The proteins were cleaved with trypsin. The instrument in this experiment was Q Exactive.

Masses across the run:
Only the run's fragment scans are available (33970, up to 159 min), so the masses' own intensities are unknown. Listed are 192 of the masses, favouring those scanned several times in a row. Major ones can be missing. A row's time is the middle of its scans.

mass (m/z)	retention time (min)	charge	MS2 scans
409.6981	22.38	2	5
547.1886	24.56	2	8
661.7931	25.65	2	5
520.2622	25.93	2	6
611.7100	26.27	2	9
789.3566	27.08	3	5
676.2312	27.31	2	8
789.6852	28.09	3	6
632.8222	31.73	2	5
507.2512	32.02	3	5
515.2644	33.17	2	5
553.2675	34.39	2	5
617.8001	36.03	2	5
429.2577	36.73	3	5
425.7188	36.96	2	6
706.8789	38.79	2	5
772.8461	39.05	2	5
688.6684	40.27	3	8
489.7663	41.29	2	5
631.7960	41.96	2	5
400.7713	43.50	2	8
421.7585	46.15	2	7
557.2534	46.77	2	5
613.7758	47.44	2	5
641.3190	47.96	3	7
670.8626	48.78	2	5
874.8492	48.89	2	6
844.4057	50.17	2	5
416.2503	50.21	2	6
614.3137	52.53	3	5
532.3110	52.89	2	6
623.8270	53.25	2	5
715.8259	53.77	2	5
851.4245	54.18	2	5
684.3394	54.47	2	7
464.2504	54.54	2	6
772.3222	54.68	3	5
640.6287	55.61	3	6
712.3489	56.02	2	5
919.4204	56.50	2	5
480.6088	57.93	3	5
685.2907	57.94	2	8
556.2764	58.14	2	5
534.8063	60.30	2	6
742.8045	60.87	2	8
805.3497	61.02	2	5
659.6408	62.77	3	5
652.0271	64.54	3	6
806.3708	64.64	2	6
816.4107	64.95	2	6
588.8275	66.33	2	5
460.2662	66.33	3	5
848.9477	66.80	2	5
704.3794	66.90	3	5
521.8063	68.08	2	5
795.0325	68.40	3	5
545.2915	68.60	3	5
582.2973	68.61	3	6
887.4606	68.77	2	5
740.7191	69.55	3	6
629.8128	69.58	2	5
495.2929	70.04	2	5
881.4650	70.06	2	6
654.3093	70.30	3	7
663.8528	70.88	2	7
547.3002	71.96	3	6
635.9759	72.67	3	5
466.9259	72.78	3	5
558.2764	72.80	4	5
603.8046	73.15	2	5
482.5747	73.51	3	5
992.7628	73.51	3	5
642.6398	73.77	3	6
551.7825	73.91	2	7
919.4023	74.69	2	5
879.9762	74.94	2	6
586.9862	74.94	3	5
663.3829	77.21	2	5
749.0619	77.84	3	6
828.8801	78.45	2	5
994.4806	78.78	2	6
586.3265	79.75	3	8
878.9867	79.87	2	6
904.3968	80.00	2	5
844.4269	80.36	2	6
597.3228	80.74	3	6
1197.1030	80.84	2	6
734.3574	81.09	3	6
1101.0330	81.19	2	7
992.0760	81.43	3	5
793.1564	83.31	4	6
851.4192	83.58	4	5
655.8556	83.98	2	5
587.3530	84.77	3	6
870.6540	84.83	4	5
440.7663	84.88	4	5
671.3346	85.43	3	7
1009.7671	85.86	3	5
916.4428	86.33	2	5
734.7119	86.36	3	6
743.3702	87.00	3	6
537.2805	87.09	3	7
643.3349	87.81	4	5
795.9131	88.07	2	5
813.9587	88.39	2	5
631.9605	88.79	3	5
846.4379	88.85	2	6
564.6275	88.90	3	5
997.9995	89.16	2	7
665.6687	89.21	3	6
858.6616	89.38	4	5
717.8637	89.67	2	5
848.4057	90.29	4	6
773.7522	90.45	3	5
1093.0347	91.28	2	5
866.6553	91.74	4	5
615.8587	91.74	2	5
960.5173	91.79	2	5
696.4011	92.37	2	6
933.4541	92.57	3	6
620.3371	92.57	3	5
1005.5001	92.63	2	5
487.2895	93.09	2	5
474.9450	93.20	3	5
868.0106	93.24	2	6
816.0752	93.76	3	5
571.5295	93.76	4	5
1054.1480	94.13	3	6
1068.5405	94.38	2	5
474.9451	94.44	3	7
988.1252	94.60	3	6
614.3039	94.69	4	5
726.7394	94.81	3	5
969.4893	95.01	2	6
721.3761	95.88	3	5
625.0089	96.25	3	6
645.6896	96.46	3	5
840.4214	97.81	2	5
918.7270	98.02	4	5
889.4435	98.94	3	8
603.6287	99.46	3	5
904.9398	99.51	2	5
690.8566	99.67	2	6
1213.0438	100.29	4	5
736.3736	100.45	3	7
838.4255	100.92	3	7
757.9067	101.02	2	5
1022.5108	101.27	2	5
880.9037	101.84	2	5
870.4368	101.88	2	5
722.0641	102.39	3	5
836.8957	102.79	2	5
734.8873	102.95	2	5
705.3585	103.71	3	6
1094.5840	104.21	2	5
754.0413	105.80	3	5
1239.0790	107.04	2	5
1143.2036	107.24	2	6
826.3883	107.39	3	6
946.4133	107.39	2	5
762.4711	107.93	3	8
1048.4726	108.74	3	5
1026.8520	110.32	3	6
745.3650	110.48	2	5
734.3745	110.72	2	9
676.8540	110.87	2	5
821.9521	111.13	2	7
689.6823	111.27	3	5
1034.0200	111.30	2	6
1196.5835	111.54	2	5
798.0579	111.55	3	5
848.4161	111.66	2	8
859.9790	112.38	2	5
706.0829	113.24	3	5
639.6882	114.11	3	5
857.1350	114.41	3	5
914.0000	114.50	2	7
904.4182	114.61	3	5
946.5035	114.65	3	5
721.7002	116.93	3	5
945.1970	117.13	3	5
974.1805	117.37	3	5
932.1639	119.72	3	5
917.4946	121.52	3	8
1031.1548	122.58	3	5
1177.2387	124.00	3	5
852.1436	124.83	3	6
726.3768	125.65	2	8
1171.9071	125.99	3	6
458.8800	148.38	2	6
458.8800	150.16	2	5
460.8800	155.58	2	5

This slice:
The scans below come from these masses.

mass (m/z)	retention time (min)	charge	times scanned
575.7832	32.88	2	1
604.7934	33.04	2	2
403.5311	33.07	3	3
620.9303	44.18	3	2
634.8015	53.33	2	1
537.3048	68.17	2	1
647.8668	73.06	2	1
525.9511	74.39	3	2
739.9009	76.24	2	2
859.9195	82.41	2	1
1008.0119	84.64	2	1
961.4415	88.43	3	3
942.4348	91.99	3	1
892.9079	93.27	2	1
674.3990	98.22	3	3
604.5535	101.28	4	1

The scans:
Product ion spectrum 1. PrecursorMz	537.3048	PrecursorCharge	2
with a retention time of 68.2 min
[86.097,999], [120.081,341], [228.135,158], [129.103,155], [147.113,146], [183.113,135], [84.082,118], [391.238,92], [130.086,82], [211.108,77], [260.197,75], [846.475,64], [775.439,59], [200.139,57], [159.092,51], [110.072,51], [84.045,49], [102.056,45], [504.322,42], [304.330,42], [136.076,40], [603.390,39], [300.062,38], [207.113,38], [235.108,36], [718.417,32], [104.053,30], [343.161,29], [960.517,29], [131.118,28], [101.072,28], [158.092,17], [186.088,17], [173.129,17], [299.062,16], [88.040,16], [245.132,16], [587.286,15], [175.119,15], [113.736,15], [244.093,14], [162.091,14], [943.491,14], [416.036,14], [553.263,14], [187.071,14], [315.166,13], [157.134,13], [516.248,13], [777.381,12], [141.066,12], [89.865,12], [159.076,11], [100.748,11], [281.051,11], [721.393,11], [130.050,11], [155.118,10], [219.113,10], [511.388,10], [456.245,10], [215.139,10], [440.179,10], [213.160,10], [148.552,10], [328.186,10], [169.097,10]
Proposed peptides:
1) LNAGDVIMLK - 0.99
Fragment matches: imm(L/I) 86.097; b2 228.135; y1-H2O 129.103; y1 147.113; imm(K-NH3) 84.082; y3 391.238; y1-NH3 130.086; b2-NH3 211.108; y2 260.197; y8 846.475; y7 775.439; a2 200.139; y4 504.322; y5 603.390; y6 718.417; imm(M) 104.053; internal AGDV 343.161; y9 960.517; internal NA-CO 158.092; internal NA 186.088; imm(D) 88.040; internal IM 245.132; internal AGD 244.093; y9-NH3 943.491; b6-NH3 553.263; internal VI 213.160; internal DVI 328.186

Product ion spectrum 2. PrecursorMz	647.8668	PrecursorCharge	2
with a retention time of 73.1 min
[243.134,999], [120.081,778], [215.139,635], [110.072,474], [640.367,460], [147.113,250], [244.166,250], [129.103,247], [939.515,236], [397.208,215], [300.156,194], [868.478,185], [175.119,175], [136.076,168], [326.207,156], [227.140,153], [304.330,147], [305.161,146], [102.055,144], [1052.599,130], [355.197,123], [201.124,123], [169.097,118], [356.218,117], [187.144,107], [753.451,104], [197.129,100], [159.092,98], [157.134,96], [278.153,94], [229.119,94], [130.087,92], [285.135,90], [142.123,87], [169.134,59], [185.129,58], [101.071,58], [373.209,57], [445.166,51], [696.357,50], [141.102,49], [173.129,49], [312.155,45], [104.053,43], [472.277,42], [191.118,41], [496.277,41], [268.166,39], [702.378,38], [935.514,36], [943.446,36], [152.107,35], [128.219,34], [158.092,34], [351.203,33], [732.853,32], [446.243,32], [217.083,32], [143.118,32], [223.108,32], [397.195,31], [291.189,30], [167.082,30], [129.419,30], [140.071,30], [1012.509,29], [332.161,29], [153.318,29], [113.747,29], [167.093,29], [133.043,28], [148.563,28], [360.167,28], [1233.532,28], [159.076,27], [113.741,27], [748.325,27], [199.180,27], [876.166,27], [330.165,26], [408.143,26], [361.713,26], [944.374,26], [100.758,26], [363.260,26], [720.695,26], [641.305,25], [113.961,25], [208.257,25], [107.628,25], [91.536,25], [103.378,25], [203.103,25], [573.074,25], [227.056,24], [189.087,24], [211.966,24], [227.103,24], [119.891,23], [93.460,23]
Proposed peptides:
1) LELADLPAVEPK - 0.99
Fragment matches: b2 243.134; a2 215.139; y6 640.367; y1 147.113; y2 244.166; y1-H2O 129.103; y9 939.515; internal ADLP 397.208; internal LAD 300.156; y8 868.478; y2-NH3 227.140; imm(E) 102.055; y10 1052.599; y3-H2O 355.197; b3 356.218; y7 753.451; y1-NH3 130.087; y3 373.209; y4 472.277; internal PAV 268.166

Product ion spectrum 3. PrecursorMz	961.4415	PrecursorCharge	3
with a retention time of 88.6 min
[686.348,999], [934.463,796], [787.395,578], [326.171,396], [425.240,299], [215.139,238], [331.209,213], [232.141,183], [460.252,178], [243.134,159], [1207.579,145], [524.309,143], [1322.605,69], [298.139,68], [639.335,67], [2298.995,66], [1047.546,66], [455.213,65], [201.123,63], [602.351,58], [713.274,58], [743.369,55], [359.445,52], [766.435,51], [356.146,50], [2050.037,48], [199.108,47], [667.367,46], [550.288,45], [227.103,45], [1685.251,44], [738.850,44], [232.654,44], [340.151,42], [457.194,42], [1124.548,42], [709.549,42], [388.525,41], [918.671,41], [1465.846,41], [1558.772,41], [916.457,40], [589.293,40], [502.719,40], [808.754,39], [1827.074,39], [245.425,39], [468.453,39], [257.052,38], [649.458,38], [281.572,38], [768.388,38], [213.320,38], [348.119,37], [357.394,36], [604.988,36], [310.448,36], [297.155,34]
Proposed peptides:
1) EIPVEVVDNEDGTYDC(cam)LFTPEEVGR - 0.99
Fragment matches: y6 686.348; y8 934.463; y7 787.395; internal PVE 326.171; internal PVEV 425.240; a2 215.139; y3 331.209; y2 232.141; y4 460.252; b2 243.134; y10 1207.579; internal PVEVV 524.309; y11 1322.605; internal PVEVVD 639.335; y9 1047.546; internal PEEV 455.213; b7 766.435; internal PEE 356.146; internal TP 199.108; b6 667.367; b5-H2O 550.288; internal PE 227.103; internal TPEE 457.194; b10 1124.548; y8-H2O 916.457; y5 589.293

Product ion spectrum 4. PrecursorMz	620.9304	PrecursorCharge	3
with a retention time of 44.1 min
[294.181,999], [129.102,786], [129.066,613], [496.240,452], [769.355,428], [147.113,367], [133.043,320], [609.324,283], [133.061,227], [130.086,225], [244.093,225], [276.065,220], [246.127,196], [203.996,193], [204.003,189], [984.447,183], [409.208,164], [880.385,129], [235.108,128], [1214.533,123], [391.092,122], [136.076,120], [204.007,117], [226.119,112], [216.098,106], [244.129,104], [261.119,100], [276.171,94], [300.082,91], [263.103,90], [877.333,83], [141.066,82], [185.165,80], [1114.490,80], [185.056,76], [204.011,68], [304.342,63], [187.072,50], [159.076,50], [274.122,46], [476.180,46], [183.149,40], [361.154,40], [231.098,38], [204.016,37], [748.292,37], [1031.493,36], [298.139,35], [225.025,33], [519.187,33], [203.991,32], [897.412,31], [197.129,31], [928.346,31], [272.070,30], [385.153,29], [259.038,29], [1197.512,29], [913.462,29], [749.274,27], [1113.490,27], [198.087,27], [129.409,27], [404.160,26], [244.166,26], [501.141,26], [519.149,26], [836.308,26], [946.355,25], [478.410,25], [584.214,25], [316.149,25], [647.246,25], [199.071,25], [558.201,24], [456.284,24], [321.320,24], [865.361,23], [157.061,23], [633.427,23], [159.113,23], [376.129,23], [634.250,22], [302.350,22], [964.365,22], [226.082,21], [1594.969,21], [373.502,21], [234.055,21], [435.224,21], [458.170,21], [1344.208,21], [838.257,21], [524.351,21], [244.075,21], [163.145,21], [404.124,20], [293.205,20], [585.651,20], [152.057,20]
Proposed peptides:
1) GADC(cam)DKTESQC(cam)LSDFK - 0.99
Fragment matches: y2 294.181; y1-H2O 129.102; b2 129.066; y4 496.240; y6 769.355; y1 147.113; imm(C(cam)) 133.043; y5 609.324; y1-NH3 130.086; b3 244.093; internal DC(cam) 276.065; internal C(cam)L-CO 246.127; y8 984.447; y3 409.208; y7-NH3 880.385; internal DF-CO 235.108; y10 1214.533; internal DC(cam)D 391.092; a3 216.098; internal DK 244.129; y2-H2O 276.171; internal DF 263.103; b8 877.333; internal AD 187.072; internal AD-CO 159.076; internal C(cam)L 274.122; internal C(cam)LSD 476.180; internal C(cam)LS 361.154; internal TE 231.098; b7 748.292; internal LSD-H2O 298.139; internal DC(cam)DK 519.187; y7 897.412; y10-NH3 1197.512; y9 1113.490; internal C(cam)DK 404.160; b5-H2O 501.141; b5 519.149; b9-H2O 946.355; internal LSD 316.149; b6 647.246; a4 376.129; b9 964.365; b3-H2O 226.082; b4 404.124

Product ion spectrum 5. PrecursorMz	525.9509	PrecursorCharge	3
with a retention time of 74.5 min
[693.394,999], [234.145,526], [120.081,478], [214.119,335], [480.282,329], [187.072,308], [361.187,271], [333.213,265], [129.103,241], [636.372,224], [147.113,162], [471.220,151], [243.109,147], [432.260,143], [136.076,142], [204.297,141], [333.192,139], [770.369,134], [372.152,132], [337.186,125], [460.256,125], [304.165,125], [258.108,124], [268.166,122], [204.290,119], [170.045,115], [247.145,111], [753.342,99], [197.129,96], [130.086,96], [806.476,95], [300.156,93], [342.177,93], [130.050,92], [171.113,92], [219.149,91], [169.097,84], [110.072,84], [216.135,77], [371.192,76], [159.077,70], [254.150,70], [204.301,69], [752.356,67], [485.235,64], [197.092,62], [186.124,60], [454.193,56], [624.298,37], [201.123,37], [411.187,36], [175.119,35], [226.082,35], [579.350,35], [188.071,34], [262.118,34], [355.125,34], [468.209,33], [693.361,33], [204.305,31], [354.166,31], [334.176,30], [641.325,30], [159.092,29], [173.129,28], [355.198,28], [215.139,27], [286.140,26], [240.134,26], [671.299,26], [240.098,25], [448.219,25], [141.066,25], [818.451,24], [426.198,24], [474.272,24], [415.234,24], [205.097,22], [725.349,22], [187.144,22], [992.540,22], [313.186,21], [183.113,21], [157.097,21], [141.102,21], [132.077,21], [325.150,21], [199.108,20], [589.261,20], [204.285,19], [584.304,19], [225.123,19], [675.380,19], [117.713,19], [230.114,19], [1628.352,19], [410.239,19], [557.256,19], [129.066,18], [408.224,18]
Proposed peptides:
1) VNQELGEIGGVFVSK - 0.99
Fragment matches: y7 693.394; y2 234.145; imm(F) 120.081; b2 214.119; y4 480.282; internal GE 187.072; internal GGVF 361.187; y3 333.213; y1-H2O 129.103; y6 636.372; y1 147.113; b4 471.220; internal NQ 243.109; b7 770.369; internal NQE 372.152; internal GVF 304.165; internal QE 258.108; internal VF 247.145; b7-NH3 753.342; y1-NH3 130.086; y8 806.476; internal ELG 300.156; b3 342.177; internal LG 171.113; internal VF-CO 219.149; y2-H2O 216.135; internal QEL 371.192; internal GE-CO 159.077; b7-H2O 752.356; internal NQEL 485.235; b2-NH3 197.092; a2 186.124; b4-NH3 454.193; b6-NH3 624.298; y5 579.350; internal FVS 334.176; b6 641.325; internal QE-H2O 240.098; y10 992.540; internal GV 157.097; b3-NH3 325.150; b5 584.304; y7-H2O 675.380; internal QE-CO 230.114

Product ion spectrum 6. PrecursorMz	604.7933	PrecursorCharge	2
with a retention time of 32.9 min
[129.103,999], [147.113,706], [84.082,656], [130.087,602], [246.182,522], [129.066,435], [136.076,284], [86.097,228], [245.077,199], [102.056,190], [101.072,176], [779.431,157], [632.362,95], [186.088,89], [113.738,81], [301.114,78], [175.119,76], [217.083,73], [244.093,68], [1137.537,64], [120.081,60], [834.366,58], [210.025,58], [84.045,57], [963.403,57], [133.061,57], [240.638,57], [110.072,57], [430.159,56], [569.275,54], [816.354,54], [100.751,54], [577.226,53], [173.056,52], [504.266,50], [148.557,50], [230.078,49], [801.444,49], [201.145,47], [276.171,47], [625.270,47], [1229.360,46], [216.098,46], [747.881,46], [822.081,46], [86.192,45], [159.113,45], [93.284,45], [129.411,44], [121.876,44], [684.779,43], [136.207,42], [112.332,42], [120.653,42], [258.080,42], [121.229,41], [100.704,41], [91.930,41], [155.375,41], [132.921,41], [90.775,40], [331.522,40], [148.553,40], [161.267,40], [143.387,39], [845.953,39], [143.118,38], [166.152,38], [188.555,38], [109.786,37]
Proposed peptides:
1) AGGDEFKEEVK - 0.99
Fragment matches: y1-H2O 129.103; y1 147.113; imm(K-NH3) 84.082; y1-NH3 130.087; y2 246.182; b2 129.066; internal DE 245.077; imm(E) 102.056; a2 101.072; y6 779.431; y5 632.362; b3 186.088; b4 301.114; internal DE-CO 217.083; y10 1137.537; imm(F) 120.081; b8 834.366; imm(E-H2O) 84.045; b9 963.403; b5 430.159; y10++ 569.275; b8-H2O 816.354; b6 577.226; internal GD 173.056; y4 504.266; internal GGD 230.078; internal FK 276.171

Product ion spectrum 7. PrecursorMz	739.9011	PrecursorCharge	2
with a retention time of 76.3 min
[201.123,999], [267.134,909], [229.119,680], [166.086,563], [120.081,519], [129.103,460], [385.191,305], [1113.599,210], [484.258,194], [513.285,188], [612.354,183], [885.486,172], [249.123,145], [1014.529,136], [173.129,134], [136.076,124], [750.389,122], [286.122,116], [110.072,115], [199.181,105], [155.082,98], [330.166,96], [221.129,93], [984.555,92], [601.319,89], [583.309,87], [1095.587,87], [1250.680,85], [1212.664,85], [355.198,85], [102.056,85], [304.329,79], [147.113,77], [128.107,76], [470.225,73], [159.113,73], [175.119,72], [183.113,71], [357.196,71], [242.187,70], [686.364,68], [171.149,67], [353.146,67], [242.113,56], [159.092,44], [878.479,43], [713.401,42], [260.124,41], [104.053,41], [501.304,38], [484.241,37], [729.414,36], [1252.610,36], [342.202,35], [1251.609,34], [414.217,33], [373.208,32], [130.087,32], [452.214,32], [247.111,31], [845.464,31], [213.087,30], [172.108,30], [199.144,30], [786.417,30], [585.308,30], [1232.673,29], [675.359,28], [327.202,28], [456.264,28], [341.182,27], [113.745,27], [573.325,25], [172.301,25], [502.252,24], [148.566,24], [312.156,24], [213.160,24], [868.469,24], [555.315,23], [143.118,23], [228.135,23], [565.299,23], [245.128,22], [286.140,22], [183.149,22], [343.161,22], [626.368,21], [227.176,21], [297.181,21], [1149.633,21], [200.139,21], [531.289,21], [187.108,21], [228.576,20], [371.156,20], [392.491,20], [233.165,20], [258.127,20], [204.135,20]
Proposed peptides:
1) VETGTLKPGMVVTF - 0.99
Fragment matches: a2 201.123; y2 267.134; b2 229.119; y1 166.086; imm(F) 120.081; internal PGMV 385.191; b11 1113.599; internal PGMVV 484.258; y2-H2O 249.123; b10 1014.529; y7 750.389; internal PGM 286.122; internal PG 155.082; b3 330.166; b6 601.319; b6-H2O 583.309; b11-H2O 1095.587; y12 1250.680; b12 1212.664; imm(E) 102.056; b5-H2O 470.225; internal LK 242.187; internal VV-CO 171.149; internal TGT-H2O 242.113; y8 878.479; internal TGT 260.124; imm(M) 104.053; b7 729.414; internal KPGM 414.217; internal TGTL 373.208; internal VV 199.144; internal PGMVVT 585.308; y12-H2O 1232.673; a6 573.325; b3-H2O 312.156; y11 1149.633

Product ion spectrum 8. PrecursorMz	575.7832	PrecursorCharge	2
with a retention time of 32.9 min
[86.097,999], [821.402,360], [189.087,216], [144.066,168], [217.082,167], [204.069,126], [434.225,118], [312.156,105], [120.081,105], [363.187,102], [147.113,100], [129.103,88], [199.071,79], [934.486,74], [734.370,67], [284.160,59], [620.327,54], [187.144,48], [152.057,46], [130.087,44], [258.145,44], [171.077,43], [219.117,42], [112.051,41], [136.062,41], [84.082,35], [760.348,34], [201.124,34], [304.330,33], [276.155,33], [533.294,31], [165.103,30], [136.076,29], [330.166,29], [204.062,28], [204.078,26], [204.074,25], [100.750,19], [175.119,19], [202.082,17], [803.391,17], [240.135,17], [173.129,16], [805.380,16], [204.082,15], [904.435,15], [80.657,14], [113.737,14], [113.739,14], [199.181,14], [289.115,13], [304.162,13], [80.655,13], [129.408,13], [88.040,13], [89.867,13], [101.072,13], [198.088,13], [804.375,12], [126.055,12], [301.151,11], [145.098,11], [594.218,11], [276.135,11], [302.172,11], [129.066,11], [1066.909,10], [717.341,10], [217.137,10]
Proposed peptides:
1) DTISNSVASEK - 0.99
Fragment matches: imm(L/I) 86.097; y8 821.402; a2 189.087; b2 217.082; y4 434.225; b3-H2O 312.156; y3 363.187; y1 147.113; y1-H2O 129.103; b2-H2O 199.071; y9 934.486; y7 734.370; y6 620.327; y1-NH3 130.087; y2-H2O 258.145; imm(K-NH3) 84.082; internal IS 201.124; y2 276.155; y5 533.294; b3 330.166; internal SN 202.082; y8-H2O 803.391; internal IS-CO 173.129; internal SNS 289.115; a1 88.040; y8-NH3 804.375; internal NSV 301.151; a3 302.172; b7 717.341

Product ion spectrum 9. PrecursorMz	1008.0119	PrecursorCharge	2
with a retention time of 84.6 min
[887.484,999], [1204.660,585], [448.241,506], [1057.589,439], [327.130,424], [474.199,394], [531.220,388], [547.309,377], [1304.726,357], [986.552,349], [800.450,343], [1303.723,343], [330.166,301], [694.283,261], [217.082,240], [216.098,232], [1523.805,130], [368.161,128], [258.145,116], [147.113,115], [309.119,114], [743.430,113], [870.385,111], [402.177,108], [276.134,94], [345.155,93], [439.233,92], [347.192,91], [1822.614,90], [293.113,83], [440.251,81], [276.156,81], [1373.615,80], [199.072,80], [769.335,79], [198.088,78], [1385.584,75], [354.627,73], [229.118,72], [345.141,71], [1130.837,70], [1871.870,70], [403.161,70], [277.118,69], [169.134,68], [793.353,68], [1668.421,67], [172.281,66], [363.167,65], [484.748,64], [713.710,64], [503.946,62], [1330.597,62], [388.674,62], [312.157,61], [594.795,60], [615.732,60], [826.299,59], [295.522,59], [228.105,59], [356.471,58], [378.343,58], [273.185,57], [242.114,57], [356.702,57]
Proposed peptides:
1) ESQFGYVFAVSGPVVTAEK - 0.99
Fragment matches: y9 887.484; y12 1204.660; y4 448.241; y11 1057.589; b3-H2O 327.130; b4-H2O 474.199; b5-H2O 531.220; y5 547.309; y13 M+1 1304.726; y10 986.552; y8 800.450; y13 1303.723; y3-NH3 330.166; b6-H2O 694.283; b2 217.082; internal SQ 216.098; y15 1523.805; internal FGY 368.161; y2-H2O 258.145; y1 147.113; y7 743.430; internal QF 276.134; internal SQF-H2O 345.155; y3 347.192; y2 276.156; b2-H2O 199.072; internal SQ-H2O 198.088; b3 345.141; b7-H2O 793.353; internal SQF 363.167; internal SGP 242.114

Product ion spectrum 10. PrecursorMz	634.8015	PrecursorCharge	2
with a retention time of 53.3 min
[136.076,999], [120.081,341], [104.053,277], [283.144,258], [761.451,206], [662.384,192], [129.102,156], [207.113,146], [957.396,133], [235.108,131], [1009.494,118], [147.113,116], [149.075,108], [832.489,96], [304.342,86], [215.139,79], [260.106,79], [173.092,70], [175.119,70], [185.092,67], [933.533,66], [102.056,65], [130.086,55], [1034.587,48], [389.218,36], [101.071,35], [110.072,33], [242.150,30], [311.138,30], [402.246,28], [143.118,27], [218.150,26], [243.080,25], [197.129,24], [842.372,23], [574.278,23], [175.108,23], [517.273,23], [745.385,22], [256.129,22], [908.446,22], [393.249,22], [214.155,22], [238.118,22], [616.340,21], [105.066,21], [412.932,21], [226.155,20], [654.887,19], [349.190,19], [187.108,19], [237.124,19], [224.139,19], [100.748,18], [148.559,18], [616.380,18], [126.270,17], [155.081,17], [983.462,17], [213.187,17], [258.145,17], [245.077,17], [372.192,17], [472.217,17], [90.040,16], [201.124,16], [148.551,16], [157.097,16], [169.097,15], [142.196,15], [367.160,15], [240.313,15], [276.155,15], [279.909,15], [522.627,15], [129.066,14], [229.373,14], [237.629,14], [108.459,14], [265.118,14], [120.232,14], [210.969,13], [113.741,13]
Proposed peptides:
1) MQTYEVDLNR - 0.99
Fragment matches: imm(Y) 136.076; imm(M) 104.053; y8 1009.494; b2 260.106; y1 175.119; imm(E) 102.056; imm(Q) 101.071; y3 402.246; b2-NH3 243.080; y4 517.273; y6 745.385; y7 908.446; y5 616.340
Likely interfering peptide: YATTAVSSSIIR, 2+, precursor 634.85. Ions: b2 235.108; y6 662.384; y7 761.451; y8 832.489; y9 933.533; y10 1034.587

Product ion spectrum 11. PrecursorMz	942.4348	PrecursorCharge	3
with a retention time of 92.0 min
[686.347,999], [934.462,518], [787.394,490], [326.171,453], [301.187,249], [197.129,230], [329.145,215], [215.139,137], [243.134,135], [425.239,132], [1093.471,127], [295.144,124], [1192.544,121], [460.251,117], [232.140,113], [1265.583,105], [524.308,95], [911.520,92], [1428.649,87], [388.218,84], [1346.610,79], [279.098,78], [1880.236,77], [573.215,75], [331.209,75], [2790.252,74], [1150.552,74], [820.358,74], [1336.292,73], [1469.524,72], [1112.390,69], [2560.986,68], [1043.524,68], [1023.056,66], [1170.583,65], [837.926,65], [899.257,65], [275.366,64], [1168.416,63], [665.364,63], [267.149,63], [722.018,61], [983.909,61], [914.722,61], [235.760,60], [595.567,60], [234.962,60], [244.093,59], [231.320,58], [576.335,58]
Against scan 3, the neutral mass is about 57.02 Da lighter. Shared peaks include that scan's b2, y2, y3, y4, y6, y7 and y8. Shifted by that mass: scan 3's y10 to 1150.552, y11 to 1265.583.
Proposed peptides:
1) EIPVEVVDNEDGTYDCLFTPEEVGR - 0.90
Fragment matches: y6 686.347; y8 934.462; y7 787.394; internal PVE 326.171; internal PV 197.129; internal VDN 329.145; a2 215.139; b2 243.134; internal PVEV 425.239; y4 460.251; y2 232.140; y11 1265.583; internal PVEVV 524.308; y12 1428.649; internal YD 279.098; y3 331.209; y10 1150.552; internal NE 244.093

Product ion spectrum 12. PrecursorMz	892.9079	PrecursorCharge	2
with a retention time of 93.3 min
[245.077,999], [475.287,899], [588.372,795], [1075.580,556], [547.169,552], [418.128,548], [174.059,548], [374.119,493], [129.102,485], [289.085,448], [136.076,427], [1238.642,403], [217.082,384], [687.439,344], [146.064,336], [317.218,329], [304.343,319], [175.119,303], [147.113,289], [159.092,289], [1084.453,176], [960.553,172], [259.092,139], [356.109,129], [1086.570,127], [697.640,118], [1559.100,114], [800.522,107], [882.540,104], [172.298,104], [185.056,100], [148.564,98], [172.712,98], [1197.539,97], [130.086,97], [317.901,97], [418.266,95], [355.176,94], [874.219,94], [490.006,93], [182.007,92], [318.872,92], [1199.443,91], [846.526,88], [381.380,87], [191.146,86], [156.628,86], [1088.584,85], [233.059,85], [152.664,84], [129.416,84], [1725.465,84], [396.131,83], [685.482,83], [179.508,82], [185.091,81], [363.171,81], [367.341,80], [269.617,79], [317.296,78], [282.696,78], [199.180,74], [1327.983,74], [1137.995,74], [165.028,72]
Proposed peptides:
1) (ac)-MDEEYDC(cam)IVLGTGLK - 0.99
Fragment matches: internal DE 245.077; y5 475.287; y6 588.372; y10 1075.580; b4 547.169; b3 418.128; b1 174.059; internal DEE 374.119; y1-H2O 129.102; b2 289.085; imm(Y) 136.076; y11 1238.642; internal DE-CO 217.082; y7 687.439; a1 146.064; y3 317.218; y1 147.113; y9 960.553; internal EE 259.092; internal DEE-H2O 356.109; y8 800.522; y1-NH3 130.086; y4 418.266

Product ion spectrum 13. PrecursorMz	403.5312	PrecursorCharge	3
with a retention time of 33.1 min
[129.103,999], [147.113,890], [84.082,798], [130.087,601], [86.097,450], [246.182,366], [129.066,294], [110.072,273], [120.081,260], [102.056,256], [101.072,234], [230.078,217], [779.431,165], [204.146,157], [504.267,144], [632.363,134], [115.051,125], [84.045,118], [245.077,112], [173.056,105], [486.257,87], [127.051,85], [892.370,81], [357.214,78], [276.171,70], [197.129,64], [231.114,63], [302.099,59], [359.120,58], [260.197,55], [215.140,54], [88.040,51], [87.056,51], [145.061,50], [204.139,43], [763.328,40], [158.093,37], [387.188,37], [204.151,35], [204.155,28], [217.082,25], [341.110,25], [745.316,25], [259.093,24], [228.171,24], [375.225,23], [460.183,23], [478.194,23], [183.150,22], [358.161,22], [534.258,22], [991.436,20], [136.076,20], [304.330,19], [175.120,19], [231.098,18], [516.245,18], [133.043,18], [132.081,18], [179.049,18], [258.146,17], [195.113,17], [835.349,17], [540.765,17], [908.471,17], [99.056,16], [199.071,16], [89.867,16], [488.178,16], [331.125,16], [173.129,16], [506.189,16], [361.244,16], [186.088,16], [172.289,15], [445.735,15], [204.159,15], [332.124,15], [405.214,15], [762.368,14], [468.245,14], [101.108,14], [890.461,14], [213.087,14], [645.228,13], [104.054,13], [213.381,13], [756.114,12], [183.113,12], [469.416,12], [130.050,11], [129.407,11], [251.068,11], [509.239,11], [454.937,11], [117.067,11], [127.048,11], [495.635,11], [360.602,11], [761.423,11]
Same neutral mass as scan 6, at another charge and at about the same time. Recurring here: that scan's b2, b3, y1, y2, y4, y5 and y6.
Proposed peptides:
1) AGGDEFKEEVK - 0.99
Fragment matches: y1-H2O 129.103; y1 147.113; imm(K-NH3) 84.082; y1-NH3 130.087; y2 246.182; b2 129.066; imm(F) 120.081; imm(E) 102.056; a2 101.072; internal GGD 230.078; y6 779.431; y4 504.267; y5 632.363; imm(E-H2O) 84.045; y4-H2O 486.257; y3-H2O 357.214; internal GDE 302.099; internal GGDE 359.120; imm(D) 88.040; a3 158.093; internal KEE 387.188; y2-H2O 228.171; y3 375.225; internal EEV 358.161; internal EFKE 534.258; y9++ 540.765; y7 908.471; b3 186.088; y7-H2O++ 445.735; internal EFK 405.214; imm(K) 101.108; y7-H2O 890.461; y6-H2O 761.423

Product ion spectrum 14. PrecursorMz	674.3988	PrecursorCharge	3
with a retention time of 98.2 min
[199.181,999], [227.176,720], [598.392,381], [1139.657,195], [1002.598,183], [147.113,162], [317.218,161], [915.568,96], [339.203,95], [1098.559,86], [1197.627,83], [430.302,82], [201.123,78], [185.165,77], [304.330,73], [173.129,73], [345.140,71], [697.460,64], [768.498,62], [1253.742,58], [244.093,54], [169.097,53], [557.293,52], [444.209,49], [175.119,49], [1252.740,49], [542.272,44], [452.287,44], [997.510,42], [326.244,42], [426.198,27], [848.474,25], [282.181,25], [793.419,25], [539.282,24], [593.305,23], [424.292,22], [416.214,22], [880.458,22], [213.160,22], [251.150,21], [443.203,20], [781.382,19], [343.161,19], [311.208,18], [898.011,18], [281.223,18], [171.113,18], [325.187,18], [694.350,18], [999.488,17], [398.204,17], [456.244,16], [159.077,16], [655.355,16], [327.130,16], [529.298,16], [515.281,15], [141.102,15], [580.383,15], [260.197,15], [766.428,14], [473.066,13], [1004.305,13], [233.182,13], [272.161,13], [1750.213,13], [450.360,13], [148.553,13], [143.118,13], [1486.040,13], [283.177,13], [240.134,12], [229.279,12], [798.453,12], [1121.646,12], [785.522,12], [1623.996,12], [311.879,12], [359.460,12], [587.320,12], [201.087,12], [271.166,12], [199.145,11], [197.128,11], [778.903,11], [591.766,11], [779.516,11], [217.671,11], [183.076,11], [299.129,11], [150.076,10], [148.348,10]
Proposed peptides:
1) ILVTGADVLHSFAVPALGIK - 0.99
Fragment matches: a2 199.181; b2 227.176; y6 598.392; y11 1139.657; y10 1002.598; y1 147.113; y3 317.218; y9 915.568; internal AVPA 339.203; y4 430.302; internal VT 201.123; internal LV-CO 185.165; internal VT-CO 173.129; internal TGAD 345.140; y7 697.460; y8 768.498; y12 M+1 1253.742; internal GAD 244.093; internal PA 169.097; y12 1252.740; internal PALGI 452.287; b3 326.244; y17++ 848.474; internal PAL 282.181; internal LV 213.160; internal LH 251.150; internal HSFA 443.203; internal GADV 343.161; y18++ 898.011; internal AV 171.113; internal TG 159.077; internal PA-CO 141.102; y2 260.197; internal AV-CO 143.118; y11-H2O 1121.646; internal VP 197.128

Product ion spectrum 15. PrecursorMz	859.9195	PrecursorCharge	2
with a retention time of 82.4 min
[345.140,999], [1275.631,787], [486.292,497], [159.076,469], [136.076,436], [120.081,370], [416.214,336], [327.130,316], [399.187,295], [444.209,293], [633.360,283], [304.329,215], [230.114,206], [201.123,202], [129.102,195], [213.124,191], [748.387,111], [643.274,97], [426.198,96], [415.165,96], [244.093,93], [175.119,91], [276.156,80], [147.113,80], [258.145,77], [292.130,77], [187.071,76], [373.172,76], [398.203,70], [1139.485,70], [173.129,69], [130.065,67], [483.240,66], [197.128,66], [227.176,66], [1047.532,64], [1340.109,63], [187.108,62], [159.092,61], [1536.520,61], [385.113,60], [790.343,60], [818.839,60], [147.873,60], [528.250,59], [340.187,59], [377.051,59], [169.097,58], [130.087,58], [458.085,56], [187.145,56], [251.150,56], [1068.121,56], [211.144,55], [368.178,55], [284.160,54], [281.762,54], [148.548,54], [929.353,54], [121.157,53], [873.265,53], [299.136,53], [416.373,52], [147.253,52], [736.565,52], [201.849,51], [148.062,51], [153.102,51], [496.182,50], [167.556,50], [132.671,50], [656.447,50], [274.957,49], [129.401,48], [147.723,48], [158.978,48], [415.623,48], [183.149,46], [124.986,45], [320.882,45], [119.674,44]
Proposed peptides:
1) TGADVPMGEIDFPLEK - 0.99
Fragment matches: b4 345.140; y11 1275.631; y4 486.292; b2 159.076; imm(F) 120.081; a5 416.214; b4-H2O 327.130; b5 444.209; y5 633.360; b3 230.114; y1-H2O 129.102; y6 748.387; internal PMGEID 643.274; b5-H2O 426.198; internal PMGE 415.165; internal GAD 244.093; y2 276.156; y1 147.113; y2-H2O 258.145; internal AD 187.071; internal VP 197.128; y9 1047.532; internal PMGEI 528.250; internal PLE 340.187; y1-NH3 130.087; internal PL 211.144; internal PL-CO 183.149

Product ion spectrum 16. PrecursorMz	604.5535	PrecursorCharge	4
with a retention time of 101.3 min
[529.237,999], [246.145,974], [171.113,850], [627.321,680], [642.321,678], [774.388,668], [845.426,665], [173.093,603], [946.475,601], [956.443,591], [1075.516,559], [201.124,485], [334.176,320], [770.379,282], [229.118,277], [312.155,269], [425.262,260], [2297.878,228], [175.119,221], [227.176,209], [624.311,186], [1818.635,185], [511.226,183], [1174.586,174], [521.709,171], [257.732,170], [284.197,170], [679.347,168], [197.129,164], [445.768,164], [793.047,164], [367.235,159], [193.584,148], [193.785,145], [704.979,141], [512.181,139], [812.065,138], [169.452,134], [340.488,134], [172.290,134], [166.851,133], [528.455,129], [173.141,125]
Proposed peptides:
1) ERDQLQADLTAVETAFSDLHR - 0.99
Fragment matches: b4 529.237; internal AV 171.113; y5 627.321; b5 642.321; y6 774.388; y7 845.426; internal TA 173.093; y8 946.475; b8 956.443; y9 1075.516; internal DL-CO 201.124; b6 770.379; internal DL 229.118; y3 425.262; y1 175.119; b5-H2O 624.311; b4-H2O 511.226; y10 1174.586

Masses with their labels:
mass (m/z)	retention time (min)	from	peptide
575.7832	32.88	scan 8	DTISNSVASEK
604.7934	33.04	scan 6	AGGDEFKEEVK
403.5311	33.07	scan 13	AGGDEFKEEVK
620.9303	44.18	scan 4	GADC(cam)DKTESQC(cam)LSDFK
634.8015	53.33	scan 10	MQTYEVDLNR
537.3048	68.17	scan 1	LNAGDVIMLK
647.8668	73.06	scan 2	LELADLPAVEPK
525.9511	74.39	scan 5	VNQELGEIGGVFVSK
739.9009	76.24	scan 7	VETGTLKPGMVVTF
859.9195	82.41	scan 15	TGADVPMGEIDFPLEK
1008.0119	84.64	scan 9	ESQFGYVFAVSGPVVTAEK
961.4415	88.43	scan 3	EIPVEVVDNEDGTYDC(cam)LFTPEEVGR
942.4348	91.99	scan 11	EIPVEVVDNEDGTYDCLFTPEEVGR
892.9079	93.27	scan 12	(ac)-MDEEYDC(cam)IVLGTGLK
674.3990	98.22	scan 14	ILVTGADVLHSFAVPALGIK
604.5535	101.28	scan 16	ERDQLQADLTAVETAFSDLHR